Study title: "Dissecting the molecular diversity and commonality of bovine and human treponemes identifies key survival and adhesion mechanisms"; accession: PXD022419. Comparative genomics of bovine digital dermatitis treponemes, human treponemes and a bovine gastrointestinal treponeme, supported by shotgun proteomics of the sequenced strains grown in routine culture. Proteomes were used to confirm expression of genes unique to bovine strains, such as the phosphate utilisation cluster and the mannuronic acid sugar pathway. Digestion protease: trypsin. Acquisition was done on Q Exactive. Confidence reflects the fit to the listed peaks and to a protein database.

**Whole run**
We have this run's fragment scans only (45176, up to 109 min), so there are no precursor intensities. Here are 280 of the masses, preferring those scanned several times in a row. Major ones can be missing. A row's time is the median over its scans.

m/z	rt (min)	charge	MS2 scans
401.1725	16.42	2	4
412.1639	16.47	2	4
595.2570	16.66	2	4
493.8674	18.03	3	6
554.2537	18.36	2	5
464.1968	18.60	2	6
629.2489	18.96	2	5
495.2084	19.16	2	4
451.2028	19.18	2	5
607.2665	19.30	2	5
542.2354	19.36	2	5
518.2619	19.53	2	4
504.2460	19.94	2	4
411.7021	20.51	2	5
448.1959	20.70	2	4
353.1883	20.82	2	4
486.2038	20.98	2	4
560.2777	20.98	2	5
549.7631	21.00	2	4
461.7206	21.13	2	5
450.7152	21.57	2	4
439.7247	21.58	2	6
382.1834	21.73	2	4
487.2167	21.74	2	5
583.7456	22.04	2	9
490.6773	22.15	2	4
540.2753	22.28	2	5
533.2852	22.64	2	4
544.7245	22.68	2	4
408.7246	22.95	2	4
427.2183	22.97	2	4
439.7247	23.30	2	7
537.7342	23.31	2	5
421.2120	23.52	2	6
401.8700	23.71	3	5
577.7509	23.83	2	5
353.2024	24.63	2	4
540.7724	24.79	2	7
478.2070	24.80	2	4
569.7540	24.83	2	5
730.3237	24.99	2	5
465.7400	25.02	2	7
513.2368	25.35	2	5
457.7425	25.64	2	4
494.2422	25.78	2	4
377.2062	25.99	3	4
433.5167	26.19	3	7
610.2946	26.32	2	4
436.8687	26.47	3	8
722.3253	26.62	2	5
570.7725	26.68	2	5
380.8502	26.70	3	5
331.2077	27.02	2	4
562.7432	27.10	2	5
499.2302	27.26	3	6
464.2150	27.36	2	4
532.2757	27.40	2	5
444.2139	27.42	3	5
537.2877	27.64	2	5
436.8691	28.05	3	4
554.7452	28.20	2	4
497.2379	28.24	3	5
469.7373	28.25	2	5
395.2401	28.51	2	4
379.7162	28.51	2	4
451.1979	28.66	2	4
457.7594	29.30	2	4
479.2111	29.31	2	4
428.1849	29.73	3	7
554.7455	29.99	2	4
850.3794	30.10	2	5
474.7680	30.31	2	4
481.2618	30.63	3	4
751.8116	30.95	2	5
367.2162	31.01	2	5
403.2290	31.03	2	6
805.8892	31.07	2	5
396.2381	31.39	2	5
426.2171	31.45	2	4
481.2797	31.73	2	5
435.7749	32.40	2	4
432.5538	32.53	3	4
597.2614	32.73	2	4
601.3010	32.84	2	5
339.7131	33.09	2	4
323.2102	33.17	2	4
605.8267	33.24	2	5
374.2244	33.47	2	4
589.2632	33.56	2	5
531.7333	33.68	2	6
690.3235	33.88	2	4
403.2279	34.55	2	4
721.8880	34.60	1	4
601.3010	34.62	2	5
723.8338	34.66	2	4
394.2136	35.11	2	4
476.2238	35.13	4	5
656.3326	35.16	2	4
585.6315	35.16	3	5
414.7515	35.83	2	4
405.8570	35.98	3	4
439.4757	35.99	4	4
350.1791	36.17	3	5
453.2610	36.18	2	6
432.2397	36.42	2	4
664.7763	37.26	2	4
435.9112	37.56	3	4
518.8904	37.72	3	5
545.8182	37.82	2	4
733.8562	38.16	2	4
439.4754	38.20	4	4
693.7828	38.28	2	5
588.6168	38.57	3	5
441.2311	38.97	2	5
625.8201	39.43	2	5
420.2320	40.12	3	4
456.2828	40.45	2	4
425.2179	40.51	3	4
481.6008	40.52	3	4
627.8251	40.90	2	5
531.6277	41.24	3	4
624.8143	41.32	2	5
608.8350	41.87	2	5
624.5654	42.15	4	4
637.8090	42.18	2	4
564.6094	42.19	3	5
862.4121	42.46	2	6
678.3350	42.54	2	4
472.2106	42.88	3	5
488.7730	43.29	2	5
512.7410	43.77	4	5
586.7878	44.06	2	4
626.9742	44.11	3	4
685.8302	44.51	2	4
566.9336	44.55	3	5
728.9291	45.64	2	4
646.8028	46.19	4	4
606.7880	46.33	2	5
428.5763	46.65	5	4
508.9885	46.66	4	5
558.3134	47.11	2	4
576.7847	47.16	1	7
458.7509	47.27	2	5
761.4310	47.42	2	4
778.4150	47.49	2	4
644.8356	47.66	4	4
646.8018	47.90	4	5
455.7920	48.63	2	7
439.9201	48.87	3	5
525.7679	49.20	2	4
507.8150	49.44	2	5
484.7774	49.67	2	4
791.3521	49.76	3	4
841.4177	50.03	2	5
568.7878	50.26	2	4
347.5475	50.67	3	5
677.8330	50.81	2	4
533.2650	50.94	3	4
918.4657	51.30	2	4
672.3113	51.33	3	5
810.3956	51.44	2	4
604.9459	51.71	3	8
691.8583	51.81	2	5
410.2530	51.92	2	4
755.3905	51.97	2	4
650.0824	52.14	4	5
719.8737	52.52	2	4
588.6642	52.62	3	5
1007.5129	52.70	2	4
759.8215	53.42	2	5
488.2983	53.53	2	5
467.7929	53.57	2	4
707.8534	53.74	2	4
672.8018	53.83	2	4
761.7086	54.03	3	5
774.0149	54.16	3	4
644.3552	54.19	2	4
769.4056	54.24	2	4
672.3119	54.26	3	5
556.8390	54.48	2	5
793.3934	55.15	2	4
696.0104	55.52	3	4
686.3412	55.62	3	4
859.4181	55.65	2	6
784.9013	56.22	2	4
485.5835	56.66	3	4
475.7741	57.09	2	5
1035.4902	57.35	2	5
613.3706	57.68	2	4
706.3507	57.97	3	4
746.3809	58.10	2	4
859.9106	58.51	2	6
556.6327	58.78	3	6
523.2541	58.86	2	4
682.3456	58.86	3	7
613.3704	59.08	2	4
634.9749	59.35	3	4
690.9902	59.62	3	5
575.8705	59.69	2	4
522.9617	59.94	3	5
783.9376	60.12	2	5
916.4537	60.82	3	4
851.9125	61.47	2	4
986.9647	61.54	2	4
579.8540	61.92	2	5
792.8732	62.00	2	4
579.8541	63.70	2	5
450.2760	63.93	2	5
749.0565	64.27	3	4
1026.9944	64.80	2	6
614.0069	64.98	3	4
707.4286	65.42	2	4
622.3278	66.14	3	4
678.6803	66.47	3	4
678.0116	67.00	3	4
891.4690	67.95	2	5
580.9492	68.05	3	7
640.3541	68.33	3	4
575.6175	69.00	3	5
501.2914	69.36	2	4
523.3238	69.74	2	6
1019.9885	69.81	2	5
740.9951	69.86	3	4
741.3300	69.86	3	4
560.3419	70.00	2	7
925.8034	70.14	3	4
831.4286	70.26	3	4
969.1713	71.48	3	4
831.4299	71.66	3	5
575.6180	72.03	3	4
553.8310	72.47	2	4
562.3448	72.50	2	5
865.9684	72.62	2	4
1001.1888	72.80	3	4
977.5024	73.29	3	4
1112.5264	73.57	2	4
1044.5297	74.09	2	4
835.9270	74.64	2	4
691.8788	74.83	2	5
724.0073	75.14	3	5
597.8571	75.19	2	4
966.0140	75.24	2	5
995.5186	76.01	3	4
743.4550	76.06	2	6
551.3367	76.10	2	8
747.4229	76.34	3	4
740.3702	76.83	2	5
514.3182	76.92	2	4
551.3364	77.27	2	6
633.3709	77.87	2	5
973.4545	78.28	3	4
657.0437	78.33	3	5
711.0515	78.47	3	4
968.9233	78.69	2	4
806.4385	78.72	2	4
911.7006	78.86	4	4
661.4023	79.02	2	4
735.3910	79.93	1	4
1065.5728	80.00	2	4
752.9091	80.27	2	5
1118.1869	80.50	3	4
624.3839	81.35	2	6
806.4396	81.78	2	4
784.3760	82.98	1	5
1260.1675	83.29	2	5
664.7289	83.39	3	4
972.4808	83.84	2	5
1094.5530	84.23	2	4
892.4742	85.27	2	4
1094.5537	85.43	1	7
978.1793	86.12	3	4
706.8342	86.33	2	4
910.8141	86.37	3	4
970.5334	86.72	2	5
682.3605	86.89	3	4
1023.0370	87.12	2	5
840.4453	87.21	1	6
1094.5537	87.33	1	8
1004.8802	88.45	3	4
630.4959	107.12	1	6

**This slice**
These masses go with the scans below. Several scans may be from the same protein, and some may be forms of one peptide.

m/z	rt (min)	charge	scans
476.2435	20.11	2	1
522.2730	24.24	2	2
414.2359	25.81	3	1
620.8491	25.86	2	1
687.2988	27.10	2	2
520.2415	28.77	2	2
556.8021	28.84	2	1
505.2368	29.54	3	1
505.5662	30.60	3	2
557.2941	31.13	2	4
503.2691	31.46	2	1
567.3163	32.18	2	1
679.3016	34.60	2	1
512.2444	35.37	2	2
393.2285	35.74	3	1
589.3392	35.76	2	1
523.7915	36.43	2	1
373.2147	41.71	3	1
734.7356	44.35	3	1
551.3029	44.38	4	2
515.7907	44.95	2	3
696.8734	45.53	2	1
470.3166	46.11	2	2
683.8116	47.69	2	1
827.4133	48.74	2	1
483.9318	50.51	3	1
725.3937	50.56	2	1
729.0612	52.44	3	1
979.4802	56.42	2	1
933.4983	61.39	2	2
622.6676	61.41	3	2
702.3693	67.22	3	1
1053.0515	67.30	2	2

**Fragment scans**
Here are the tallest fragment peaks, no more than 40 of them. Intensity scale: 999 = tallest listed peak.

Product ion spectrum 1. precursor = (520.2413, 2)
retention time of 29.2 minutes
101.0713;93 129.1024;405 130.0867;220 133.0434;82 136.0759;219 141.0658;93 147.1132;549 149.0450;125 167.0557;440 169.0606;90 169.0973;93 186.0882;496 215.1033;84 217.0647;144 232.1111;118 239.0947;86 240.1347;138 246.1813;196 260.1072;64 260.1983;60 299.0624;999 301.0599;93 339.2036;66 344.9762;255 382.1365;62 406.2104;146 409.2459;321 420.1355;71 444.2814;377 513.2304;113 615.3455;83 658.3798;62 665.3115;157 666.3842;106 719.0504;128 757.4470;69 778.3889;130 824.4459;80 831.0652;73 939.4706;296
Peak annotations: 129.10 is y1-H2O+; 130.09 is y1-NH3+; 133.04 is imm C(cam); 147.11 is y1+; 246.18 is y2+; 406.21 is y3+; 665.31 is y5+; 778.39 is y6+
Sequence: M[Oxidation]NIC[Carbamidomethyl]VC[Carbamidomethyl]VK
Conf.: confident, 99%

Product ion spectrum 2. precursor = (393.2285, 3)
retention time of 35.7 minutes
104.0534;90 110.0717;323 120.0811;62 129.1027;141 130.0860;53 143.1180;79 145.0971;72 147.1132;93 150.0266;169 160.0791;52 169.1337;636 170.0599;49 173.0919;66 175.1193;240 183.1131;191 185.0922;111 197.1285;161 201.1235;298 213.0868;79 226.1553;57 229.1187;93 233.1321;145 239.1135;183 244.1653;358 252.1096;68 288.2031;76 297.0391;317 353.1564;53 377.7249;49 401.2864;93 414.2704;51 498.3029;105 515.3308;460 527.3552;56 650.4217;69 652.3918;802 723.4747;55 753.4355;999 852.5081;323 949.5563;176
Peak annotations: 110.07 is imm H; 169.13 is PV-CO internal; 175.12 is y1+; 185.09 is DP-CO internal; 197.13 is PV internal; 201.12 is a2+; 213.09 is DP internal; 229.12 is b2+; 239.11 is TH internal; 252.11 is HN internal; 288.20 is y2+; 353.16 is THN internal; 401.29 is y3+; 498.30 is y4-NH3+; 515.33 is y4+; 652.39 is y5+; 753.44 is y6+; 852.51 is y7+; 949.56 is y8+
Sequence: IDPVTHNLIR
Conf.: confident, 99%

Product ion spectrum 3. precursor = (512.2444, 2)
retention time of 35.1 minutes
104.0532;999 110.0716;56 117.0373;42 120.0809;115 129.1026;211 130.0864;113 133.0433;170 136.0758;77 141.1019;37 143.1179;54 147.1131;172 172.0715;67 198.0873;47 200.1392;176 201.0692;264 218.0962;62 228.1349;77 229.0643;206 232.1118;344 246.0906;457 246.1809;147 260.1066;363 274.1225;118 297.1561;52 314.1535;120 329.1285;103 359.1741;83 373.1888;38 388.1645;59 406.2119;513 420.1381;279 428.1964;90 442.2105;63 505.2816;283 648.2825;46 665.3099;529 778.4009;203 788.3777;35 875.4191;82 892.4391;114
Against scan 1, the neutral mass is about 15.99 Da lighter. The peaks in common include scan 1's y1+, y2+, y3+, y5+ and y6+.
Peak annotations: 104.05 is imm M; 129.10 is y1-H2O+; 130.09 is y1-NH3+; 133.04 is imm C(cam); 147.11 is y1+; 200.14 is NI-CO internal; 218.10 is a2+; 228.13 is NI internal; 229.06 is b2-NH3+; 232.11 is C[Carbamidomethyl]V-CO internal; 246.09 is b2+; 246.18 is y2+; 260.11 is C[Carbamidomethyl]V internal; 274.12 is IC[Carbamidomethyl] internal; 359.17 is b3+; 373.19 is IC[Carbamidomethyl]V internal; 388.16 is NIC[Carbamidomethyl] internal; 406.21 is y3+; 420.14 is C[Carbamidomethyl]VC[Carbamidomethyl] internal; 505.28 is y4+; 648.28 is y5-NH3+; 665.31 is y5+; 778.40 is y6+; 875.42 is y7-NH3+; 892.44 is y7+
Sequence: MNIC[Carbamidomethyl]VC[Carbamidomethyl]VK
Conf.: confident, 99%

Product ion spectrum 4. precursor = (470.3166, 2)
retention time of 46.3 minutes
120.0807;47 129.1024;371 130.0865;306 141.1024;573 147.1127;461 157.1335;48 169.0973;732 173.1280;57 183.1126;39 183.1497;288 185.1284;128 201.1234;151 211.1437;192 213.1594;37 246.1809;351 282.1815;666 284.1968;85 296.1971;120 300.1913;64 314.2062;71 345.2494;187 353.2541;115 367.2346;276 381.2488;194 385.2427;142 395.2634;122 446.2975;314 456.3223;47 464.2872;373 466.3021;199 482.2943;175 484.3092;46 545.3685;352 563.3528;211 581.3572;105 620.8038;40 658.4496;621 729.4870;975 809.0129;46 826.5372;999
Peak annotations: 129.10 is y1-H2O+; 130.09 is y1-NH3+; 141.10 is PA-CO internal; 147.11 is y1+; 157.13 is AL-CO internal; 169.10 is PA internal; 173.13 is VT-CO internal; 183.11 is VT-H2O internal; 183.15 is a2+; 185.13 is AL internal; 201.12 is VT internal; 211.14 is b2+; 213.16 is LV internal; 246.18 is y2+; 282.18 is b3+; 284.20 is ALV internal; 296.20 is LVT-H2O internal; 300.19 is VTV internal; 314.21 is LVT internal; 345.25 is y3+; 381.25 is PALV internal; 385.24 is ALVT internal; 395.26 is b4+; 446.30 is y4+; 482.29 is PALVT internal; 545.37 is y5+; 658.45 is y6+; 729.49 is y7+; 826.54 is y8+
Sequence: LPALVTVVK
Conf.: confident, 99%

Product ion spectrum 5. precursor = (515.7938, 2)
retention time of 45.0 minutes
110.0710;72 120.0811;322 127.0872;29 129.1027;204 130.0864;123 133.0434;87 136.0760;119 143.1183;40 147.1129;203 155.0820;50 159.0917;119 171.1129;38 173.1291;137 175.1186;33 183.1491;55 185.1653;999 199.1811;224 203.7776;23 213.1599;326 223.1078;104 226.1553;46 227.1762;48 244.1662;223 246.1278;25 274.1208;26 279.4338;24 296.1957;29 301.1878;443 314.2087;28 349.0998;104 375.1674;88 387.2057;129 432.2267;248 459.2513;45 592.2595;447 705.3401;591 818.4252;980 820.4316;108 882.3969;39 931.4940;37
Peak annotations: 127.09 is GP-CO internal; 129.10 is y1-H2O+; 130.09 is y1-NH3+; 133.04 is imm C(cam); 147.11 is y1+; 155.08 is GP internal; 185.17 is a2+; 199.18 is II-CO internal; 213.16 is b2+; 226.16 is y2-H2O+; 227.18 is II internal; 244.17 is y2+; 246.13 is LC[Carbamidomethyl]-CO internal; 274.12 is LC[Carbamidomethyl] internal; 301.19 is y3+; 349.10 is C[Carbamidomethyl]MG internal; 387.21 is ILC[Carbamidomethyl] internal; 432.23 is y4+; 592.26 is y5+; 705.34 is y6+; 818.43 is y7+
Sequence: VIILC[Carbamidomethyl]MGPK
Conf.: confident, 99%

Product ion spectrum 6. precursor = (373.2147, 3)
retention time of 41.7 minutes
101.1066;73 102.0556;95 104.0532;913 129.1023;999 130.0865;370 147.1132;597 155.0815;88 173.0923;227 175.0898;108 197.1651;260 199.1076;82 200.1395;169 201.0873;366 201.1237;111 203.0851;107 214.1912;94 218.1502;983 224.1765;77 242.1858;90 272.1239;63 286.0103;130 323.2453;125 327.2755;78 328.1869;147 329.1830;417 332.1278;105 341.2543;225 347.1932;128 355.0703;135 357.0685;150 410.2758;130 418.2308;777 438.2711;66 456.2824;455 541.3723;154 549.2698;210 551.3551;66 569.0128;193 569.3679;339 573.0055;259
Peak annotations: 101.11 is a1+; 102.06 is imm E; 104.05 is imm M; 129.10 is y1-H2O+; 130.09 is y1-NH3+; 147.11 is y1+; 173.09 is AE-CO internal; 175.09 is MA-CO internal; 200.14 is y2-H2O+; 201.09 is AE internal; 201.12 is y2-NH3+; 203.09 is MA internal; 214.19 is a2+; 218.15 is y2+; 224.18 is b2-H2O+; 242.19 is b2+; 272.12 is AEA internal; 323.25 is b3-H2O+; 328.19 is LVD internal; 329.18 is y3-H2O+; 332.13 is MAE internal; 341.25 is b3+; 347.19 is y3+; 418.23 is y4+; 438.27 is b4-H2O+; 456.28 is b4+; 541.37 is a5+; 549.27 is y5+; 551.36 is b5-H2O+; 569.37 is b5+
Sequence: KLVDLMAEAK
Conf.: confident, 99%

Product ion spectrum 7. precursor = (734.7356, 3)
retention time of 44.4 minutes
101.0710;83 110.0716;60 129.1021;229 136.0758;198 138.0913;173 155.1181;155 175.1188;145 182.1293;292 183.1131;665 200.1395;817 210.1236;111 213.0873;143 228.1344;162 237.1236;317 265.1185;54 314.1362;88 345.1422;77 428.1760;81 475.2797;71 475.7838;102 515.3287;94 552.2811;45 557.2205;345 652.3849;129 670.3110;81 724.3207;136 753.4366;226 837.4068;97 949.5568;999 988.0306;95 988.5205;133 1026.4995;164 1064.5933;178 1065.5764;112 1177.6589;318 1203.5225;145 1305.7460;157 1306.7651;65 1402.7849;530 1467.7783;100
Relative to scan 2, this peptide measures about 1024.52 Da heavier. Recurring here: scan 2's y1+, y4+, y5+, y6+ and y8+.
Peak annotations: 101.07 is a1+; 110.07 is imm H; 175.12 is y1+; 200.14 is a2+; 210.12 is b2-H2O+; 213.09 is PD internal; 228.13 is b2+; 314.14 is PDT internal; 345.14 is TNE internal; 428.18 is PDTN internal; 475.28 is y8++; 515.33 is y4+; 557.22 is PDTNE internal; 652.38 is y5+; 753.44 is y6+; 949.56 is y8+; 988.03 is y17++; 1064.59 is y9+; 1177.66 is y10+; 1305.75 is y11+
Sequence: QVPDTNEIKIDPVTHNLIR
Conf.: confident, 99%

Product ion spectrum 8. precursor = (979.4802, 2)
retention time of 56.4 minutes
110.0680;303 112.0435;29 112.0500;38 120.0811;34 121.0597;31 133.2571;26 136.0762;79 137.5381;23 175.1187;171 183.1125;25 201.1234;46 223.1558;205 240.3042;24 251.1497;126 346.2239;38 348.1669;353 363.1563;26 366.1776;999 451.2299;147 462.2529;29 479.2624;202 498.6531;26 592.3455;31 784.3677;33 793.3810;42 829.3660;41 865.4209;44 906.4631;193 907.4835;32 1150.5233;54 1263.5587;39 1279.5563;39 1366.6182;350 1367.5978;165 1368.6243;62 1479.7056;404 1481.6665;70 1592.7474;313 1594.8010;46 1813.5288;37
Peak annotations: 120.08 is imm F; 175.12 is y1+; 201.12 is a2+; 223.16 is HI-CO internal; 251.15 is HI internal; 348.17 is b3-H2O+; 366.18 is b3+; 451.23 is y3+; 479.26 is b4+; 592.35 is b5+; 793.38 is y7+; 865.42 is y15++; 906.46 is y8+; 1150.52 is y10+; 1279.56 is y11+; 1366.62 is y12+; 1479.71 is y13+
Sequence: EVHILSEEDLGGLDFER
Conf.: confident, 99%

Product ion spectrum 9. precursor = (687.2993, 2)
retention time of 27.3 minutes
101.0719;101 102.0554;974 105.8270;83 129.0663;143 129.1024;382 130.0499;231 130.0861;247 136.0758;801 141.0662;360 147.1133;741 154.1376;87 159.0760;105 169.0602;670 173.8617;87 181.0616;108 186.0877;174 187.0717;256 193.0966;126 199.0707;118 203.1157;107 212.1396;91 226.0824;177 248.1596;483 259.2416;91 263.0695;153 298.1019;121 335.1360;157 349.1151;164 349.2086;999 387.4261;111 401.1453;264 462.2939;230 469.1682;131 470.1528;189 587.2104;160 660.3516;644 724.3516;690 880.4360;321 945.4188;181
Peak annotations: 102.06 is a1+; 129.10 is y1-H2O+; 130.09 is y1-NH3+; 136.08 is imm Y; 147.11 is y1+; 159.08 is a2+; 169.06 is b2-H2O+; 187.07 is b2+; 248.16 is y2+; 263.07 is DM[Oxidation] internal; 298.10 is b3-H2O+; 335.14 is NGY internal; 349.21 is y3+; 462.29 is y4+; 469.17 is b5-H2O+; 470.15 is b5-NH3+; 724.35 is y6+
Sequence: EGENGYDM[Oxidation]ITTK
Conf.: confident, 99%

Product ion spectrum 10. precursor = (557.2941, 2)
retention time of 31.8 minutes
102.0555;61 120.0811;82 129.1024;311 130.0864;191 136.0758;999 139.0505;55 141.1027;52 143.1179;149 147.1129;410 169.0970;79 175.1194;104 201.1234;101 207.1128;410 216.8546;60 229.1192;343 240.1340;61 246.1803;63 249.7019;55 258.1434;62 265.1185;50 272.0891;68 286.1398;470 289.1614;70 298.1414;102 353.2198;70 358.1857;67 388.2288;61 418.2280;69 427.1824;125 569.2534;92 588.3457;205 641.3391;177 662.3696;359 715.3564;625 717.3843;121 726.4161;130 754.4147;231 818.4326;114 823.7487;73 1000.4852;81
Peak annotations: 102.06 is imm E; 129.10 is y1-H2O+; 130.09 is y1-NH3+; 147.11 is y1+; 201.12 is a2+; 229.12 is b2+; 258.14 is a3+; 286.14 is b3+; 298.14 is PAE internal; 358.19 is y7++; 418.23 is y4+; 427.18 is PAEE internal; 569.25 is PAEEAA internal; 715.36 is y7+; 1000.49 is y10+
Sequence: LN[Deamidated]GLPAEEAAK
Conf.: confident, 99%

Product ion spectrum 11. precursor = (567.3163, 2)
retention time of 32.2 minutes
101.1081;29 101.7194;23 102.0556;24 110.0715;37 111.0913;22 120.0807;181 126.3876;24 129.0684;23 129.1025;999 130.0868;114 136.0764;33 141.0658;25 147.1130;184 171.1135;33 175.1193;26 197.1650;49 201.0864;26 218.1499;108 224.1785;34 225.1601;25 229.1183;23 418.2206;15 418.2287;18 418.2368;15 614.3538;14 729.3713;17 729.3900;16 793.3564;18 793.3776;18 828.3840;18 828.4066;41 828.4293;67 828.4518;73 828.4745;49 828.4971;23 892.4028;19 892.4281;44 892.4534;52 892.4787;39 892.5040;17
Compared with scan 6, the neutral mass is about 16.00 Da heavier. Recurring here: scan 6's y1+, y2+ and y4+.
Peak annotations: 101.11 is a1+; 102.06 is imm E; 129.10 is y1-H2O+; 130.09 is y1-NH3+; 147.11 is y1+; 218.15 is y2+; 224.18 is b2-H2O+; 225.16 is b2-NH3+; 418.23 is y4+; 614.35 is y6-CH4SO+; 793.38 is y7+; 828.45 is y8-CH4SO+; 892.45 is y8+
Sequence: KLVDLM[Oxidation]AEAK
Conf.: confident, 99%

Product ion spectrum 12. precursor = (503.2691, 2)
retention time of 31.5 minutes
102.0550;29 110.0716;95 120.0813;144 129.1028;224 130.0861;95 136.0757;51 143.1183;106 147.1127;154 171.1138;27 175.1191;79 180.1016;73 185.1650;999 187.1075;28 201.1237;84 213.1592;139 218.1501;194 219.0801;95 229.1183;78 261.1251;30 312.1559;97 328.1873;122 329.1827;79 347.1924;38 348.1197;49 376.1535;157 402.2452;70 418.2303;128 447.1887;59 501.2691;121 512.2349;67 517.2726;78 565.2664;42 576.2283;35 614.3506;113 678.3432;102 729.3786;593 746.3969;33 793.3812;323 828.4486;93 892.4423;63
Compared with scan 11, this peptide measures about 128.09 Da lighter. Shared peaks include that scan's y1+, y2+, y4+, y7+ and y8+.
Peak annotations: 102.06 is imm E; 129.10 is y1-H2O+; 130.09 is y1-NH3+; 147.11 is y1+; 185.17 is a2+; 201.12 is y2-NH3+; 213.16 is b2+; 218.15 is y2+; 219.08 is M[Oxidation]A internal; 229.12 is DL internal; 261.13 is LM[Oxidation] internal; 328.19 is b3+; 329.18 is y3-H2O+; 347.19 is y3+; 348.12 is M[Oxidation]AE internal; 376.15 is DLM[Oxidation] internal; 418.23 is y4+; 447.19 is DLM[Oxidation]A internal; 501.27 is y5-CH4SO+; 565.27 is y5+; 614.35 is y6-CH4SO+; 678.34 is y6+; 729.38 is y7-CH4SO+; 793.38 is y7+; 828.45 is y8-CH4SO+; 892.44 is y8+
Sequence: LVDLM[Oxidation]AEAK
Conf.: confident, 99%

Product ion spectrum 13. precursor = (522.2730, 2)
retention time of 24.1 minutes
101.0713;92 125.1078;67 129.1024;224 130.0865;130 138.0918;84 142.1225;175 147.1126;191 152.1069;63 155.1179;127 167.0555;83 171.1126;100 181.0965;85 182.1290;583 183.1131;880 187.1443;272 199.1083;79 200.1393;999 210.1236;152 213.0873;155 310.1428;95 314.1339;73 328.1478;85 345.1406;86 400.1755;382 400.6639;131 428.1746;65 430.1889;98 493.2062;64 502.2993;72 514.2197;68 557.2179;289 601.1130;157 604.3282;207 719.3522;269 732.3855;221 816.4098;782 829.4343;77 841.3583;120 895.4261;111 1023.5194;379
Peak annotations: 101.07 is a1+; 129.10 is y1-H2O+; 130.09 is y1-NH3+; 147.11 is y1+; 200.14 is a2+; 210.12 is b2-H2O+; 314.13 is PDT internal; 345.14 is TNE internal; 428.17 is PDTN internal; 557.22 is PDTNE internal; 604.33 is y5+; 719.35 is y6+; 816.41 is y7+
Sequence: QVPDTNEIK
Conf.: confident, 99%

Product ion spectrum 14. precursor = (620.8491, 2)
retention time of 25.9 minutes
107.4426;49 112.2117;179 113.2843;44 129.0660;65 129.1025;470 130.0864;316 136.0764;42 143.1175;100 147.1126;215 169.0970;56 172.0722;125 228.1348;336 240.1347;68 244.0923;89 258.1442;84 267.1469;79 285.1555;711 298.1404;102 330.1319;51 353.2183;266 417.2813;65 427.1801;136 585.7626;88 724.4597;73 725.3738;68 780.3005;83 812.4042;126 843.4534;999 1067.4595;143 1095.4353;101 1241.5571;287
Peak annotations: 129.10 is y1-H2O+; 130.09 is y1-NH3+; 147.11 is y1+; 169.10 is PA internal; 172.07 is NG internal; 228.13 is b2+; 267.15 is b3-H2O+; 285.16 is b3+; 298.14 is PAE internal; 330.13 is AEE internal; 417.28 is y4+; 427.18 is PAEE internal; 843.45 is y8+
Sequence: LNGLPAEEAAKK
Conf.: fairly confident, 90%

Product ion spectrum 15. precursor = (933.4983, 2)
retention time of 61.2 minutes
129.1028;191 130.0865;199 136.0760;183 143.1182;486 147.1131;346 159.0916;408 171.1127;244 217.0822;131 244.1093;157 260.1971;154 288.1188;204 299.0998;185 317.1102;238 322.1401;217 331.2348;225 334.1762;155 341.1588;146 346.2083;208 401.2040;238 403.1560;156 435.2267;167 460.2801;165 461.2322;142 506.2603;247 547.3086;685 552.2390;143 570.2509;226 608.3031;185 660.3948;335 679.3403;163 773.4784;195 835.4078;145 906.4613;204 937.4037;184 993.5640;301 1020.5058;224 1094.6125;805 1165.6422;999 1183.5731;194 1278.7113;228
Peak annotations: 129.10 is y1-H2O+; 130.09 is y1-NH3+; 136.08 is imm Y; 143.12 is a2+; 147.11 is y1+; 171.11 is b2+; 217.08 is DT internal; 260.20 is y2+; 288.12 is SEA internal; 317.11 is GGSD internal; 322.14 is TGY internal; 331.23 is y3+; 334.18 is GYI internal; 401.20 is DTLA internal; 435.23 is TGYI internal; 460.28 is y4+; 547.31 is y5+; 570.25 is b7-H2O+; 660.39 is y6+; 773.48 is y7+; 993.56 is y9+; 1094.61 is y10+; 1165.64 is y11+
Sequence: GLGGSDTLATGYIISEAIK
Conf.: confident, 99%
Apparently also in the isolation window: WGTPGWYNNLAFDGAAK, 2+, precursor 934.44. Ions: 244.11 is b2+; 346.21 is y4+; 608.30 is y6+; 679.34 is y7+; 1183.57 is y11+

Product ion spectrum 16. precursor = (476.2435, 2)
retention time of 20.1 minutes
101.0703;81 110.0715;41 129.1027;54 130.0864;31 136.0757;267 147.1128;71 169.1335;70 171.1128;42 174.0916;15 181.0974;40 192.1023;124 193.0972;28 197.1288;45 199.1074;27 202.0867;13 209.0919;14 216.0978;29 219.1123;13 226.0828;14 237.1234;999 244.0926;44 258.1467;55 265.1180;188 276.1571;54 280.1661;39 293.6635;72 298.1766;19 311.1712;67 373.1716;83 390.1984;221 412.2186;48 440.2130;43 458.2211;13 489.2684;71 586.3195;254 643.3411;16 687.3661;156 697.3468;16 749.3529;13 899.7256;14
Peak annotations: 129.10 is y1-H2O+; 130.09 is y1-NH3+; 136.08 is imm Y; 147.11 is y1+; 169.13 is PV-CO internal; 171.11 is TP-CO internal; 181.10 is TP-H2O internal; 197.13 is PV internal; 199.11 is TP internal; 216.10 is NE-CO internal; 226.08 is NE-H2O internal; 237.12 is a2+; 244.09 is NE internal; 258.15 is y2-H2O+; 265.12 is b2+; 276.16 is y2+; 280.17 is TPV-H2O internal; 293.66 is y5++; 298.18 is TPV internal; 311.17 is PVN internal; 373.17 is y3-NH3+; 390.20 is y3+; 412.22 is TPVN internal; 440.21 is PVNE internal; 489.27 is y4+; 586.32 is y5+; 687.37 is y6+
Sequence: TYTPVNEK
Conf.: confident, 99%

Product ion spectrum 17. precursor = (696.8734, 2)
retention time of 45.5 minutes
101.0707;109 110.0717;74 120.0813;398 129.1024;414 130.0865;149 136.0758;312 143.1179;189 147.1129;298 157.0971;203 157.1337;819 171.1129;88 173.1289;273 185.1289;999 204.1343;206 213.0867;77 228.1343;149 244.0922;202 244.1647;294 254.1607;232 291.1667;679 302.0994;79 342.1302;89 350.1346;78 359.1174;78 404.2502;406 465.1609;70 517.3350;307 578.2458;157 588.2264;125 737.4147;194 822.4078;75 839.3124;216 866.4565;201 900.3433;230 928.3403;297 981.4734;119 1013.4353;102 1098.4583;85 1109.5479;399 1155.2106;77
Peak annotations: 129.10 is y1-H2O+; 130.09 is y1-NH3+; 136.08 is imm Y; 143.12 is AV-CO internal; 147.11 is y1+; 157.10 is VG internal; 157.13 is a2+; 171.11 is AV internal; 185.13 is b2+; 204.13 is y2+; 228.13 is AVG internal; 244.09 is GAD internal; 291.17 is y3+; 302.10 is DEG internal; 350.13 is EGY internal; 404.25 is y4+; 465.16 is DEGY internal; 517.34 is y5+; 737.41 is y7+; 866.46 is y8+; 1109.55 is y11+
Sequence: LAVGADEGYLISGK
Conf.: confident, 99%

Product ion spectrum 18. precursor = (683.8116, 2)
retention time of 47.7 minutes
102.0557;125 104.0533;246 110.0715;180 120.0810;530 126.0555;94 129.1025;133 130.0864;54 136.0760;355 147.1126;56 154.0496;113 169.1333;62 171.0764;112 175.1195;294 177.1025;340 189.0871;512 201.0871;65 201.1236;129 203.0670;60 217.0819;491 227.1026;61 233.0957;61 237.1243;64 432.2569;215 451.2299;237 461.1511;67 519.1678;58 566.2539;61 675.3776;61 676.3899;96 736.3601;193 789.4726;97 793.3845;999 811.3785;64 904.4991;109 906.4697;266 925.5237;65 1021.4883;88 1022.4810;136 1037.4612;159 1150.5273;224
Compared with scan 8, this peptide measures about 591.34 Da lighter. Recurring here: that scan's y1+, y3+, y7+, y8+ and y10+.
Peak annotations: 102.06 is imm E; 120.08 is imm F; 175.12 is y1+; 189.09 is a2+; 217.08 is b2+; 451.23 is y3+; 461.15 is b4+; 566.25 is y4+; 736.36 is y6+; 793.38 is y7+; 906.47 is y8+; 1021.49 is y9+; 1150.53 is y10+
Sequence: SEEDLGGLDFER
Conf.: confident, 99%

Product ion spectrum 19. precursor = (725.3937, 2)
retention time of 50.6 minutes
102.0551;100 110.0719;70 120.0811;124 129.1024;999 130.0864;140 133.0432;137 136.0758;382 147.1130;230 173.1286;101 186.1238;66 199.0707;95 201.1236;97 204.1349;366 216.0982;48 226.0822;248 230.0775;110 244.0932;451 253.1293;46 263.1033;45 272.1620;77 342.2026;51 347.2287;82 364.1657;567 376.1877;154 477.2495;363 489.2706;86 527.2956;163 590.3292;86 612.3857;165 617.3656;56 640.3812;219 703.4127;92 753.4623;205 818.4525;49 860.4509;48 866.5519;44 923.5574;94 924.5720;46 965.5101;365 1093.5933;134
Peak annotations: 102.06 is a1+; 120.08 is imm F; 129.10 is y1-H2O+; 130.09 is y1-NH3+; 133.04 is imm C(cam); 147.11 is y1+; 186.12 is y2-H2O+; 204.13 is y2+; 216.10 is a2+; 226.08 is b2-H2O+; 244.09 is b2+; 263.10 is FD internal; 342.20 is DLI internal; 364.17 is y3+; 376.19 is FDL internal; 477.25 is y4+; 489.27 is FDLI internal; 590.33 is y5+; 703.41 is y6+; 818.45 is y7+; 860.45 is b7+; 965.51 is y8+
Sequence: ENLKFDLILC[Carbamidomethyl]GK
Conf.: confident, 99%
Apparently also in the isolation window: RIEQIILGYDTENNAVTVK, 3+, precursor 726.06. Ions: 347.23 is y3+; 527.30 is b4+; 640.38 is b5+; 753.46 is b6+; 866.55 is b7+

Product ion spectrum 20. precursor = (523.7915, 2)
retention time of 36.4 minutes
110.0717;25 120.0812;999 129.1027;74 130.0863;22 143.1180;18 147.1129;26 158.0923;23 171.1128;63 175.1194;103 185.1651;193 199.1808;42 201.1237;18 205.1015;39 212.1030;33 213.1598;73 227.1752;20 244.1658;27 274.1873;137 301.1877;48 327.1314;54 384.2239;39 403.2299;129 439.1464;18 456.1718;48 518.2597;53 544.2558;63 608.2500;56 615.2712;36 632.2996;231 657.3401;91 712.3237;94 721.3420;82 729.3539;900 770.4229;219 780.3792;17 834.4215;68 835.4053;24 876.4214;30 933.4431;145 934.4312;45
Relative to scan 5, the neutral mass is about 16.00 Da heavier. Shared peaks include that scan's b2+, y1+, y2+ and y3+. Shifted by that mass: scan 5's y5+ to 608.25, y6+ to 721.34, y7+ to 834.42.
Peak annotations: 129.10 is y1-H2O+; 130.09 is y1-NH3+; 147.11 is y1+; 185.17 is a2+; 213.16 is b2+; 244.17 is y2+; 301.19 is y3+; 384.22 is y4-CH4SO+; 544.26 is y5-CH4SO+; 608.25 is y5+; 657.34 is y6-CH4SO+; 721.34 is y6+; 770.42 is y7-CH4SO+; 834.42 is y7+
Sequence: VIILC[Carbamidomethyl]M[Oxidation]GPK
Conf.: fairly confident, 90%
Apparently also in the isolation window: LGFPNDEVR, 2+, precursor 523.77. Ions: 171.11 is b2+; 175.12 is y1+; 274.19 is y2+; 403.23 is y3+; 518.26 is y4+; 632.30 is y5+; 729.35 is y6+; 876.42 is y7+; 933.44 is y8+

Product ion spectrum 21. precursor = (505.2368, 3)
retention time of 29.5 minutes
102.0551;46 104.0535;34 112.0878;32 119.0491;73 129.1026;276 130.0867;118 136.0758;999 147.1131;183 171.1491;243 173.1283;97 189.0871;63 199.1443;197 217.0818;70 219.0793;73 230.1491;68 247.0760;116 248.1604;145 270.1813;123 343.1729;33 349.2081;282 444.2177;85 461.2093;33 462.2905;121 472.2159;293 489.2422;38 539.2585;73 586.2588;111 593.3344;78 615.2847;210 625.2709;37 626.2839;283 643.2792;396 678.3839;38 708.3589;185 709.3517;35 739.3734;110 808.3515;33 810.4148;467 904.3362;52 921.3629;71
Compared with scan 9, this peptide measures about 140.10 Da heavier. Shared peaks include scan 9's y1+, y2+, y3+ and y4+.
Peak annotations: 102.06 is imm E; 104.05 is imm M; 112.09 is imm R-NH3; 129.10 is y1-H2O+; 130.09 is y1-NH3+; 136.08 is imm Y; 147.11 is y1+; 219.08 is DM-CO internal; 230.15 is y2-H2O+; 247.08 is DM internal; 248.16 is y2+; 343.17 is b3+; 349.21 is y3+; 444.22 is a4+; 461.21 is DMIT internal; 462.29 is y4+; 472.22 is b4+; 586.26 is b5+; 593.33 is y5+; 615.28 is a6+; 625.27 is b6-H2O+; 643.28 is b6+; 708.36 is y6+; 904.34 is b8-NH3+; 921.36 is b8+
Sequence: REGENGYDMITTK
Conf.: confident, 99%
Apparently also in the isolation window: VVALSGGYSR, 2+, precursor 504.78. Ions: 199.14 is b2+; 270.18 is b3+; 539.26 is y5+; 739.37 is y7+; 810.41 is y8+

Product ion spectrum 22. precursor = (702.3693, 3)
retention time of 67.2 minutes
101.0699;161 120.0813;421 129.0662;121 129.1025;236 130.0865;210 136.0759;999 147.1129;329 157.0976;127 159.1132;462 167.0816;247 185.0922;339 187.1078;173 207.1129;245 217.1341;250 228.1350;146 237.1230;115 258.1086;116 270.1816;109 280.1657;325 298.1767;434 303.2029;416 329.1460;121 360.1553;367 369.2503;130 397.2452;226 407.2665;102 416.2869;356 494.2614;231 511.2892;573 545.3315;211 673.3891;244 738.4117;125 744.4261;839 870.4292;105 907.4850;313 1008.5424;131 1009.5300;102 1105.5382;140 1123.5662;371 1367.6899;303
Peak annotations: 101.07 is a2+; 120.08 is imm F; 129.07 is b2+; 129.10 is y1-H2O+; 130.09 is y1-NH3+; 136.08 is imm Y; 147.11 is y1+; 157.10 is GV internal; 167.08 is PS-H2O internal; 185.09 is PS internal; 228.14 is b3+; 258.11 is QE internal; 270.18 is IGV internal; 280.17 is PSI-H2O internal; 298.18 is PSI internal; 303.20 is y3+; 329.15 is AQE internal; 360.16 is PFD internal; 397.25 is VPSI internal; 416.29 is y4+; 511.29 is PSIVN internal; 545.33 is y5+; 673.39 is y6+; 738.41 is b8+; 744.43 is y7+; 907.49 is y8+; 1008.54 is y9+; 1123.57 is y10+; 1367.69 is y12+
Sequence: AGVPSIVNPFDTYAQEIGVK
Conf.: confident, 98%

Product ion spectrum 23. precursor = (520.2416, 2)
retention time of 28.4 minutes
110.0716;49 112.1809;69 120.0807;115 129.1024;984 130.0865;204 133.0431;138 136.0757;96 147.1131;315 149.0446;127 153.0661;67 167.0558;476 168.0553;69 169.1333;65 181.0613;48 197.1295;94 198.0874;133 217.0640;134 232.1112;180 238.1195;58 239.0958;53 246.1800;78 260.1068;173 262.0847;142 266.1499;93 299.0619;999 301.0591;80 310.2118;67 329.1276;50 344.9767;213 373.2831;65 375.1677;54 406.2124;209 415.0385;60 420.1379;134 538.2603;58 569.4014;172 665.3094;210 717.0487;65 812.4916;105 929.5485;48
The same precursor as scan 1. The peaks in common include scan 1's y1+, y2+, y3+ and y5+.
Peak annotations: 129.10 is y1-H2O+; 130.09 is y1-NH3+; 133.04 is imm C(cam); 147.11 is y1+; 198.09 is b2-CH4SO+; 246.18 is y2+; 262.08 is b2+; 375.17 is b3+; 406.21 is y3+; 665.31 is y5+
Sequence: M[Oxidation]NIC[Carbamidomethyl]VC[Carbamidomethyl]VK
Conf.: confident, 99%

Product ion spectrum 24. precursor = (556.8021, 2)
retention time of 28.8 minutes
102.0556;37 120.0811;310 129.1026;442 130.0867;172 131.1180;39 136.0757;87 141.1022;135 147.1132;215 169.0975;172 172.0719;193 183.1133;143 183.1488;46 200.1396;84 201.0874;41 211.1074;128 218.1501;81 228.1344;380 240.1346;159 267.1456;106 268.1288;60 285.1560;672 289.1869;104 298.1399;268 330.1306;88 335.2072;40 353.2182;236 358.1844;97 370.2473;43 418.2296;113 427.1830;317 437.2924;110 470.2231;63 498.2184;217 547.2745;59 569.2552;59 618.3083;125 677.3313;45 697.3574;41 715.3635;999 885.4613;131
Compared with scan 10, the neutral mass is about 0.98 Da lighter. Recurring here: that scan's y1+, y4+, y7+ and y7++. Shifted by that mass: scan 10's b2+ to 228.13, b3+ to 285.16.
Peak annotations: 102.06 is imm E; 129.10 is y1-H2O+; 130.09 is y1-NH3+; 141.10 is PA-CO internal; 147.11 is y1+; 169.10 is PA internal; 172.07 is NG internal; 200.14 is a2+; 201.09 is AE internal; 211.11 is b2-NH3+; 218.15 is y2+; 228.13 is b2+; 267.15 is b3-H2O+; 268.13 is b3-NH3+; 285.16 is b3+; 289.19 is y3+; 298.14 is PAE internal; 330.13 is AEE internal; 358.18 is y7++; 418.23 is y4+; 427.18 is PAEE internal; 498.22 is PAEEA internal; 547.27 is y5+; 569.26 is PAEEAA internal; 618.31 is y6+; 697.36 is y7-H2O+; 715.36 is y7+; 885.46 is y9+
Sequence: LNGLPAEEAAK
Conf.: confident, 99%

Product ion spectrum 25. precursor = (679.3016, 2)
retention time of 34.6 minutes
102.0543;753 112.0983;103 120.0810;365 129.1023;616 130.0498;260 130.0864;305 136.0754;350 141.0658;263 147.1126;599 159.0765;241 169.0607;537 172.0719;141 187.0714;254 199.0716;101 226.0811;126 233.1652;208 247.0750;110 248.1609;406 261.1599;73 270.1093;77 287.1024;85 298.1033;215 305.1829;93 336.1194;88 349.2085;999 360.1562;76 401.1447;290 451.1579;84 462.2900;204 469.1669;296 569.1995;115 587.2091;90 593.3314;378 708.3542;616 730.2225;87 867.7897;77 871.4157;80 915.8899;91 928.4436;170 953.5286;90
Compared with scan 9, this peptide measures about 16.00 Da lighter. The peaks in common include scan 9's b2+, y1+, y2+, y3+ and y4+. Moved by the same mass: scan 9's y6+ to 708.35.
Peak annotations: 102.05 is a1+; 129.10 is y1-H2O+; 130.09 is y1-NH3+; 136.08 is imm Y; 147.11 is y1+; 159.08 is a2+; 169.06 is b2-H2O+; 172.07 is NG internal; 187.07 is b2+; 247.08 is DM internal; 248.16 is y2+; 298.10 is b3-H2O+; 336.12 is GYD internal; 349.21 is y3+; 360.16 is DMI internal; 462.29 is y4+; 469.17 is b5-H2O+; 593.33 is y5+; 708.35 is y6+; 871.42 is y7+; 928.44 is y8+
Sequence: EGENGYDMITTK
Conf.: confident, 99%

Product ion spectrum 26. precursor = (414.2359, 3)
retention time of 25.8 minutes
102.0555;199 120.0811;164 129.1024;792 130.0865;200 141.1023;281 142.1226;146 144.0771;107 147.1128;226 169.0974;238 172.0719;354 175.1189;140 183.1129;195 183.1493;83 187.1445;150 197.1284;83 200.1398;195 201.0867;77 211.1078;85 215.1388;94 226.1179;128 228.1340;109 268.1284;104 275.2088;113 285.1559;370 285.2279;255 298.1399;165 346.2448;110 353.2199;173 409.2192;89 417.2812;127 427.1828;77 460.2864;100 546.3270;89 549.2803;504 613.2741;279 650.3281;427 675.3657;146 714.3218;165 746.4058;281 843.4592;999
Same neutral mass as scan 14, at another charge and at about the same time. Recurring here: that scan's b2+, b3+, y1+, y4+ and y8+.
Peak annotations: 102.06 is imm E; 129.10 is y1-H2O+; 130.09 is y1-NH3+; 147.11 is y1+; 200.14 is a2+; 211.11 is b2-NH3+; 228.13 is b2+; 268.13 is b3-NH3+; 275.21 is y2+; 285.16 is b3+; 298.14 is PAE internal; 346.24 is y3+; 417.28 is y4+; 427.18 is PAEE internal; 546.33 is y5+; 675.37 is y6+; 746.41 is y7+; 843.46 is y8+
Sequence: LNGLPAEEAAKK
Conf.: confident, 99%

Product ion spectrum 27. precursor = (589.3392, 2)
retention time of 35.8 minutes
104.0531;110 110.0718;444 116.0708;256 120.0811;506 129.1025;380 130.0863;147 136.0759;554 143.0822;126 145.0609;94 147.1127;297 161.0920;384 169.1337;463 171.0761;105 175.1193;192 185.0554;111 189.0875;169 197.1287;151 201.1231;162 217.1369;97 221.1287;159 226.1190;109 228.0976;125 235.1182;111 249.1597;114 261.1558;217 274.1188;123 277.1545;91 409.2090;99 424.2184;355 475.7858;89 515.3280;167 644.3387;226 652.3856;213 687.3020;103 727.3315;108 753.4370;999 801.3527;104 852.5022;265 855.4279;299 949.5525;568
Same neutral mass as scan 2, in a different charge state and at about the same time. The peaks in common include that scan's y1+, y4+, y5+, y6+, y7+ and y8+.
Peak annotations: 110.07 is imm H; 175.12 is y1+; 201.12 is a2+; 515.33 is y4+; 652.39 is y5+; 753.44 is y6+; 852.50 is y7+; 949.55 is y8+
Sequence: IDPVTHNLIR
Conf.: confident, 99%

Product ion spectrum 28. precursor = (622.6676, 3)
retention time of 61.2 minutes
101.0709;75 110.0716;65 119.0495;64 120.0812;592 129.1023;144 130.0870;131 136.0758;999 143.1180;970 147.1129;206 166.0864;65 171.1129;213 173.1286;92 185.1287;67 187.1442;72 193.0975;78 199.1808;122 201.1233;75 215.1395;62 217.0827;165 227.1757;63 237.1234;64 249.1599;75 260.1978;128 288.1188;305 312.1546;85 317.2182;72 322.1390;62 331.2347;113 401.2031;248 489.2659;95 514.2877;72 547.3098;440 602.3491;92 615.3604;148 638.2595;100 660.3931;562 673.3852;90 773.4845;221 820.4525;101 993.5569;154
The same neutral mass as scan 15, at another charge and at about the same time. The peaks in common include that scan's b2+, y1+, y2+, y3+, y5+, y6+, y7+ and y9+.
Peak annotations: 129.10 is y1-H2O+; 130.09 is y1-NH3+; 136.08 is imm Y; 143.12 is a2+; 147.11 is y1+; 171.11 is b2+; 173.13 is IS-CO internal; 185.13 is LA internal; 187.14 is TL-CO internal; 199.18 is II-CO internal; 201.12 is IS internal; 215.14 is TL internal; 217.08 is DT internal; 227.18 is II internal; 260.20 is y2+; 288.12 is SEA internal; 322.14 is TGY internal; 331.23 is y3+; 401.20 is DTLA internal; 547.31 is y5+; 660.39 is y6+; 773.48 is y7+; 993.56 is y9+
Sequence: GLGGSDTLATGYIISEAIK
Conf.: fairly confident, 90%

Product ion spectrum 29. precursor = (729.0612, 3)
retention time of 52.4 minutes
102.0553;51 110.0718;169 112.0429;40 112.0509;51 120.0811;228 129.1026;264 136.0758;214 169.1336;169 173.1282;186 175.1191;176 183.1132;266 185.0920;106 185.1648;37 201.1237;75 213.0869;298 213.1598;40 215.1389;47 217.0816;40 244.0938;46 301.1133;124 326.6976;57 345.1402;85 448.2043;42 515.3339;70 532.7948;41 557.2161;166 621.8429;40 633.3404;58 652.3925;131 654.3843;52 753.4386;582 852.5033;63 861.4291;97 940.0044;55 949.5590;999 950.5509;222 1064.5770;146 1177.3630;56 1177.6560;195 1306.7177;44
Against scan 7, the neutral mass is about 17.02 Da lighter. Shared peaks include that scan's y1+, y4+, y5+, y6+, y8+, y9+ and y10+.
Peak annotations: 102.06 is imm E; 110.07 is imm H; 173.13 is VT-CO internal; 175.12 is y1+; 183.11 is a2+; 185.09 is PD-CO internal; 201.12 is VT internal; 213.09 is PD internal; 217.08 is DT internal; 244.09 is NE internal; 326.70 is y5++; 345.14 is TNE internal; 515.33 is y4+; 532.79 is y9++; 557.22 is PDTNE internal; 652.39 is y5+; 753.44 is y6+; 852.50 is y7+; 949.56 is y8+; 1064.58 is y9+; 1177.66 is y10+
Sequence: [Gln->pyro-Glu]-QVPDTNEIKIDPVTHNLIR
Conf.: fairly confident, 90%

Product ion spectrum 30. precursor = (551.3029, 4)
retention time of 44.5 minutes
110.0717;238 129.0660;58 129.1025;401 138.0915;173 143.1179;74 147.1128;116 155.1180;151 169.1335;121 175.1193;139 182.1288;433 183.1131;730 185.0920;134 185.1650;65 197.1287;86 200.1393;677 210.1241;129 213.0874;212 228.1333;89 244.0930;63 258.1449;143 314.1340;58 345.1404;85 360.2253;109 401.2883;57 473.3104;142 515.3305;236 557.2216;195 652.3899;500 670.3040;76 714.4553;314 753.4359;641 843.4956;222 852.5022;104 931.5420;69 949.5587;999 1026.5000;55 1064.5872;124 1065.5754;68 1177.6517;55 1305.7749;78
Same neutral mass as scan 7, at another charge and at about the same time. Shared peaks include scan 7's b2+, y1+, y4+, y5+, y6+, y8+, y9+ and y11+.
Peak annotations: 110.07 is imm H; 169.13 is VP-CO internal; 175.12 is y1+; 185.09 is PD-CO internal; 197.13 is VP internal; 200.14 is a2+; 210.12 is b2-H2O+; 213.09 is PD internal; 228.13 is b2+; 244.09 is NE internal; 314.13 is PDT internal; 345.14 is TNE internal; 401.29 is y3+; 515.33 is y4+; 557.22 is PDTNE internal; 652.39 is y5+; 670.30 is PDTNEI internal; 753.44 is y6+; 852.50 is y7+; 931.54 is y8-H2O+; 949.56 is y8+; 1064.59 is y9+; 1305.77 is y11+
Sequence: QVPDTNEIKIDPVTHNLIR
Conf.: confident, 99%
Apparently also in the isolation window: SGLEGAILNVK, 2+, precursor 550.82. Ions: 147.11 is y1+; 258.14 is b3+; 360.23 is y3+; 473.31 is y4+; 714.46 is y7+; 843.50 is y8+

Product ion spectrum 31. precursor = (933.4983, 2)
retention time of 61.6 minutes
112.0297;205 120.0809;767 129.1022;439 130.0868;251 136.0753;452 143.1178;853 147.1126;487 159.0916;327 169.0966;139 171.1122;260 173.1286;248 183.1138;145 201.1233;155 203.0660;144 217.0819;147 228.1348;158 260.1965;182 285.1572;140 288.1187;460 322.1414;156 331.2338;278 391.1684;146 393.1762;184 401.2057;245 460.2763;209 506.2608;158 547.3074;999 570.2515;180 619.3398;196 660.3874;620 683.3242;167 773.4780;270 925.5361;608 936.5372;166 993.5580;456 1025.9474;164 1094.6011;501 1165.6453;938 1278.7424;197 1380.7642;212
The same precursor as scan 15 and at about the same time. The peaks in common include scan 15's y3+, y4+, y5+, y6+, y7+, y9+, y10+ and y11+.
Peak annotations: 129.10 is y1-H2O+; 130.09 is y1-NH3+; 136.08 is imm Y; 143.12 is a2+; 147.11 is y1+; 171.11 is b2+; 173.13 is IS-CO internal; 183.11 is IS-H2O internal; 201.12 is IS internal; 203.07 is SD internal; 217.08 is DT internal; 228.13 is b3+; 260.20 is y2+; 285.16 is b4+; 288.12 is SEA internal; 322.14 is TGY internal; 331.23 is y3+; 393.18 is ATGY internal; 401.21 is DTLA internal; 460.28 is y4+; 547.31 is y5+; 570.25 is b7-H2O+; 660.39 is y6+; 773.48 is y7+; 936.54 is y8+; 993.56 is y9+; 1094.60 is y10+; 1165.65 is y11+; 1278.74 is y12+
Sequence: GLGGSDTLATGYIISEAIK
Conf.: confident, 99%

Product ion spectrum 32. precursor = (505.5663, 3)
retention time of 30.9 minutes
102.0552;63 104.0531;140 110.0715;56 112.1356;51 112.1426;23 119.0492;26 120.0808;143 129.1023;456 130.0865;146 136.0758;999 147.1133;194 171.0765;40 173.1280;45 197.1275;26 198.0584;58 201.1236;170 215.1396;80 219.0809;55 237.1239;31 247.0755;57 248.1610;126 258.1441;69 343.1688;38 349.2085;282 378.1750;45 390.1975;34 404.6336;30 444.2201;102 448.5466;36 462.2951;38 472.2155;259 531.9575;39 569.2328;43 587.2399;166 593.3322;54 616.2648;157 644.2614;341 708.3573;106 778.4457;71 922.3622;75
Compared with scan 21, this peptide measures about 0.99 Da heavier. The peaks in common include scan 21's b3+, b4+, y1+, y2+, y3+, y4+, y5+ and y6+. Shifted by that mass: scan 21's b5+ to 587.24, b6+ to 644.26, b8+ to 922.36.
Peak annotations: 102.06 is imm E; 104.05 is imm M; 129.10 is y1-H2O+; 130.09 is y1-NH3+; 136.08 is imm Y; 147.11 is y1+; 197.13 is IT-H2O internal; 215.14 is IT internal; 219.08 is DM-CO internal; 247.08 is DM internal; 248.16 is y2+; 343.17 is b3+; 349.21 is y3+; 444.22 is a4+; 462.30 is y4+; 472.22 is b4+; 569.23 is b5-H2O+; 587.24 is b5+; 593.33 is y5+; 616.26 is a6+; 644.26 is b6+; 708.36 is y6+; 922.36 is b8+
Sequence: REGEN[Deamidated]GYDMITTK
Conf.: confident, 99%

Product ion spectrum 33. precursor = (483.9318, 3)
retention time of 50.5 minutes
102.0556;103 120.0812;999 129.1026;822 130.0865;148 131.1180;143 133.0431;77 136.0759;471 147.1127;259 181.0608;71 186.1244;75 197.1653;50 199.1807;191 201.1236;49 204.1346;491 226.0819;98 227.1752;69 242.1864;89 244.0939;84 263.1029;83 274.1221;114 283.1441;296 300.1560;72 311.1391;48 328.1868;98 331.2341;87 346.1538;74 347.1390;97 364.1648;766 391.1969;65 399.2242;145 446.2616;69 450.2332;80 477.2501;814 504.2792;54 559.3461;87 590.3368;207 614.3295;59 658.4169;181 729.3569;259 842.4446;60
Same neutral mass as scan 19, in a different charge state and at about the same time. Shared peaks include that scan's b2+, y1+, y2+, y3+, y4+ and y5+.
Peak annotations: 102.06 is a1+; 120.08 is imm F; 129.10 is y1-H2O+; 130.09 is y1-NH3+; 133.04 is imm C(cam); 147.11 is y1+; 186.12 is y2-H2O+; 199.18 is LI-CO internal; 204.13 is y2+; 226.08 is b2-H2O+; 227.18 is LI internal; 242.19 is LK internal; 244.09 is b2+; 263.10 is FD internal; 274.12 is LC[Carbamidomethyl] internal; 346.15 is y3-H2O+; 347.14 is y3-NH3+; 364.16 is y3+; 391.20 is KFD internal; 477.25 is y4+; 504.28 is LKFD internal; 590.34 is y5+; 614.33 is b5-H2O+; 729.36 is b6-H2O+; 842.44 is b7-H2O+
Sequence: ENLKFDLILC[Carbamidomethyl]GK
Conf.: confident, 99%
Apparently also in the isolation window: FYVIDAIK, 2+, precursor 484.78. Ions: 311.14 is b2+; 331.23 is y3+; 446.26 is y4+; 559.35 is y5+; 658.42 is y6+

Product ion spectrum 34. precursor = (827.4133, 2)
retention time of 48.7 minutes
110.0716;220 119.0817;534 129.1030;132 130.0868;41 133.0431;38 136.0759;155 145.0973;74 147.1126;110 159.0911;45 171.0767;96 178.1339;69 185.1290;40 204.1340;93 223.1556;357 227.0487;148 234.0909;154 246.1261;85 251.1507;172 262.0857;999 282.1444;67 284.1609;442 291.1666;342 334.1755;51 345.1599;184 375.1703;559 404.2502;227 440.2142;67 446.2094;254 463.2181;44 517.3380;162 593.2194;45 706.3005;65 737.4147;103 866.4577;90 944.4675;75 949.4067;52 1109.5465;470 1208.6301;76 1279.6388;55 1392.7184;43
Compared with scan 17, the neutral mass is about 261.08 Da heavier. Shared peaks include scan 17's y1+, y2+, y3+, y4+, y5+, y7+, y8+ and y11+. Moved by the same mass: scan 17's b2+ to 446.21 (b4+ here).
Peak annotations: 129.10 is y1-H2O+; 130.09 is y1-NH3+; 133.04 is imm C(cam); 136.08 is imm Y; 147.11 is y1+; 185.13 is LA internal; 204.13 is y2+; 234.09 is a2+; 262.09 is b2+; 291.17 is y3+; 334.18 is GYL internal; 345.16 is C[Carbamidomethyl]LA internal; 375.17 is b3+; 404.25 is y4+; 446.21 is b4+; 463.22 is EGYL internal; 517.34 is y5+; 737.41 is y7+; 866.46 is y8+; 1109.55 is y11+; 1208.63 is y12+; 1279.64 is y13+; 1392.72 is y14+
Sequence: TC[Carbamidomethyl]LAVGADEGYLISGK
Conf.: confident, 99%

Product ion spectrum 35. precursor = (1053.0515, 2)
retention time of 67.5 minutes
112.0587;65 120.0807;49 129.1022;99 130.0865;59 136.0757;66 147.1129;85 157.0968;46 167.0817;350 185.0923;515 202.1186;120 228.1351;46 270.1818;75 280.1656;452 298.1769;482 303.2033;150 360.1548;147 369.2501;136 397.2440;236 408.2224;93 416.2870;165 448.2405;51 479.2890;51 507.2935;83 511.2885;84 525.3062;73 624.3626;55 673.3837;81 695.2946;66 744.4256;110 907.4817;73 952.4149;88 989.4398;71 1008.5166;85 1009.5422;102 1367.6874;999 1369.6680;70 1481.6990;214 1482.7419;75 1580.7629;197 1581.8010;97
Same neutral mass as scan 22, at another charge and at about the same time. Shared peaks include scan 22's b3+, y1+, y3+, y4+, y6+, y7+, y8+ and y12+.
Peak annotations: 120.08 is imm F; 129.10 is y1-H2O+; 130.09 is y1-NH3+; 136.08 is imm Y; 147.11 is y1+; 228.14 is b3+; 270.18 is IGV internal; 280.17 is PSI-H2O internal; 298.18 is PSI internal; 303.20 is y3+; 360.15 is PFD internal; 397.24 is VPSI internal; 416.29 is y4+; 507.29 is b6-H2O+; 511.29 is PSIVN internal; 525.31 is b6+; 624.36 is b7+; 673.38 is y6+; 744.43 is y7+; 907.48 is y8+; 1008.52 is y9+; 1367.69 is y12+; 1481.70 is y13+
Sequence: AGVPSIVNPFDTYAQEIGVK
Conf.: confident, 99%

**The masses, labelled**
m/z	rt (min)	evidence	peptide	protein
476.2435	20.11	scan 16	TYTPVNEK	Electron transfer flavoproteinalpha/beta-subunit (S5ZMC3)
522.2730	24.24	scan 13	QVPDTNEIK	Electron transfer flavoproteinalpha/beta-subunit (S5ZMC3)
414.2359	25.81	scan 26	LNGLPAEEAAKK	Electron transfer flavoproteinalpha/beta-subunit (S5ZMC3)
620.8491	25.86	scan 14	LNGLPAEEAAKK	Electron transfer flavoproteinalpha/beta-subunit (S5ZMC3)
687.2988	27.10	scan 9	EGENGYDM[Oxidation]ITTK	Electron transfer flavoproteinalpha/beta-subunit (S5ZMC3)
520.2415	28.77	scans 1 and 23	M[Oxidation]NIC[Carbamidomethyl]VC[Carbamidomethyl]VK	Electron transfer flavoproteinalpha/beta-subunit (S5ZMC3)
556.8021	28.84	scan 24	LNGLPAEEAAK	Electron transfer flavoproteinalpha/beta-subunit (S5ZMC3)
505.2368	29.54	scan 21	REGENGYDMITTK	Electron transfer flavoproteinalpha/beta-subunit (S5ZMC3)
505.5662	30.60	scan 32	REGEN[Deamidated]GYDMITTK	Electron transfer flavoproteinalpha/beta-subunit (S5ZMC3)
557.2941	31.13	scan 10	LN[Deamidated]GLPAEEAAK	Electron transfer flavoproteinalpha/beta-subunit (S5ZMC3)
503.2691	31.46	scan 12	LVDLM[Oxidation]AEAK	Electron transfer flavoproteinalpha/beta-subunit (S5ZMC3)
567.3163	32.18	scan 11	KLVDLM[Oxidation]AEAK	Electron transfer flavoproteinalpha/beta-subunit (S5ZMC3)
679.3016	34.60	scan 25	EGENGYDMITTK	Electron transfer flavoproteinalpha/beta-subunit (S5ZMC3)
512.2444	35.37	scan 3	MNIC[Carbamidomethyl]VC[Carbamidomethyl]VK	Electron transfer flavoproteinalpha/beta-subunit (S5ZMC3)
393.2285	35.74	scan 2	IDPVTHNLIR	Electron transfer flavoproteinalpha/beta-subunit (S5ZMC3)
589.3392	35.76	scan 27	IDPVTHNLIR	Electron transfer flavoproteinalpha/beta-subunit (S5ZMC3)
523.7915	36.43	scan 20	VIILC[Carbamidomethyl]M[Oxidation]GPK	Electron transfer flavoproteinalpha/beta-subunit (S5ZMC3)
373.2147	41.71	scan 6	KLVDLMAEAK	Electron transfer flavoproteinalpha/beta-subunit (S5ZMC3)
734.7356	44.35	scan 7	QVPDTNEIKIDPVTHNLIR	Electron transfer flavoproteinalpha/beta-subunit (S5ZMC3)
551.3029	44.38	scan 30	QVPDTNEIKIDPVTHNLIR	Electron transfer flavoproteinalpha/beta-subunit (S5ZMC3)
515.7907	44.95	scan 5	VIILC[Carbamidomethyl]MGPK	Electron transfer flavoproteinalpha/beta-subunit (S5ZMC3)
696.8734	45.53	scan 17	LAVGADEGYLISGK	Electron transfer flavoproteinalpha/beta-subunit (S5ZMC3)
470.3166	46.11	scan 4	LPALVTVVK	Electron transfer flavoproteinalpha/beta-subunit (S5ZMC3)
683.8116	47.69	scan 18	SEEDLGGLDFER	Electron transfer flavoproteinalpha/beta-subunit (S5ZMC3)
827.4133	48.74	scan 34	TC[Carbamidomethyl]LAVGADEGYLISGK	Electron transfer flavoproteinalpha/beta-subunit (S5ZMC3)
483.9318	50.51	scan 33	ENLKFDLILC[Carbamidomethyl]GK	Electron transfer flavoproteinalpha/beta-subunit (S5ZMC3)
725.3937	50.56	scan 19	ENLKFDLILC[Carbamidomethyl]GK	Electron transfer flavoproteinalpha/beta-subunit (S5ZMC3)
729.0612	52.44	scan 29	[Gln->pyro-Glu]-QVPDTNEIKIDPVTHNLIR	Electron transfer flavoproteinalpha/beta-subunit (S5ZMC3)
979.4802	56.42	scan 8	EVHILSEEDLGGLDFER	Electron transfer flavoproteinalpha/beta-subunit (S5ZMC3)
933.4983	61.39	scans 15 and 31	GLGGSDTLATGYIISEAIK	Electron transfer flavoproteinalpha/beta-subunit (S5ZMC3)
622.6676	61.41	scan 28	GLGGSDTLATGYIISEAIK	Electron transfer flavoproteinalpha/beta-subunit (S5ZMC3)
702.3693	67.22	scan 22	AGVPSIVNPFDTYAQEIGVK	Electron transfer flavoproteinalpha/beta-subunit (S5ZMC3)
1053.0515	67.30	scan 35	AGVPSIVNPFDTYAQEIGVK	Electron transfer flavoproteinalpha/beta-subunit (S5ZMC3)

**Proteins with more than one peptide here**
- Scans 1, 2, 3, 4, 5, 6, 7, 8, 9, 10, 11, 12, 13, 14, 15, 16, 17, 18, 19, 20, 21, 22, 23, 24, 25, 26, 27, 28, 29, 30, 31, 32, 33, 34 and 35: 20 peptides of Electron transfer flavoproteinalpha/beta-subunit (TPE_1252, S5ZMC3, Treponema pedis). These scans cover residues 1-47, 56-64, 72-106, 112-123, 163-184, 204-220, 233-240 and 245-265 of its 267 residues.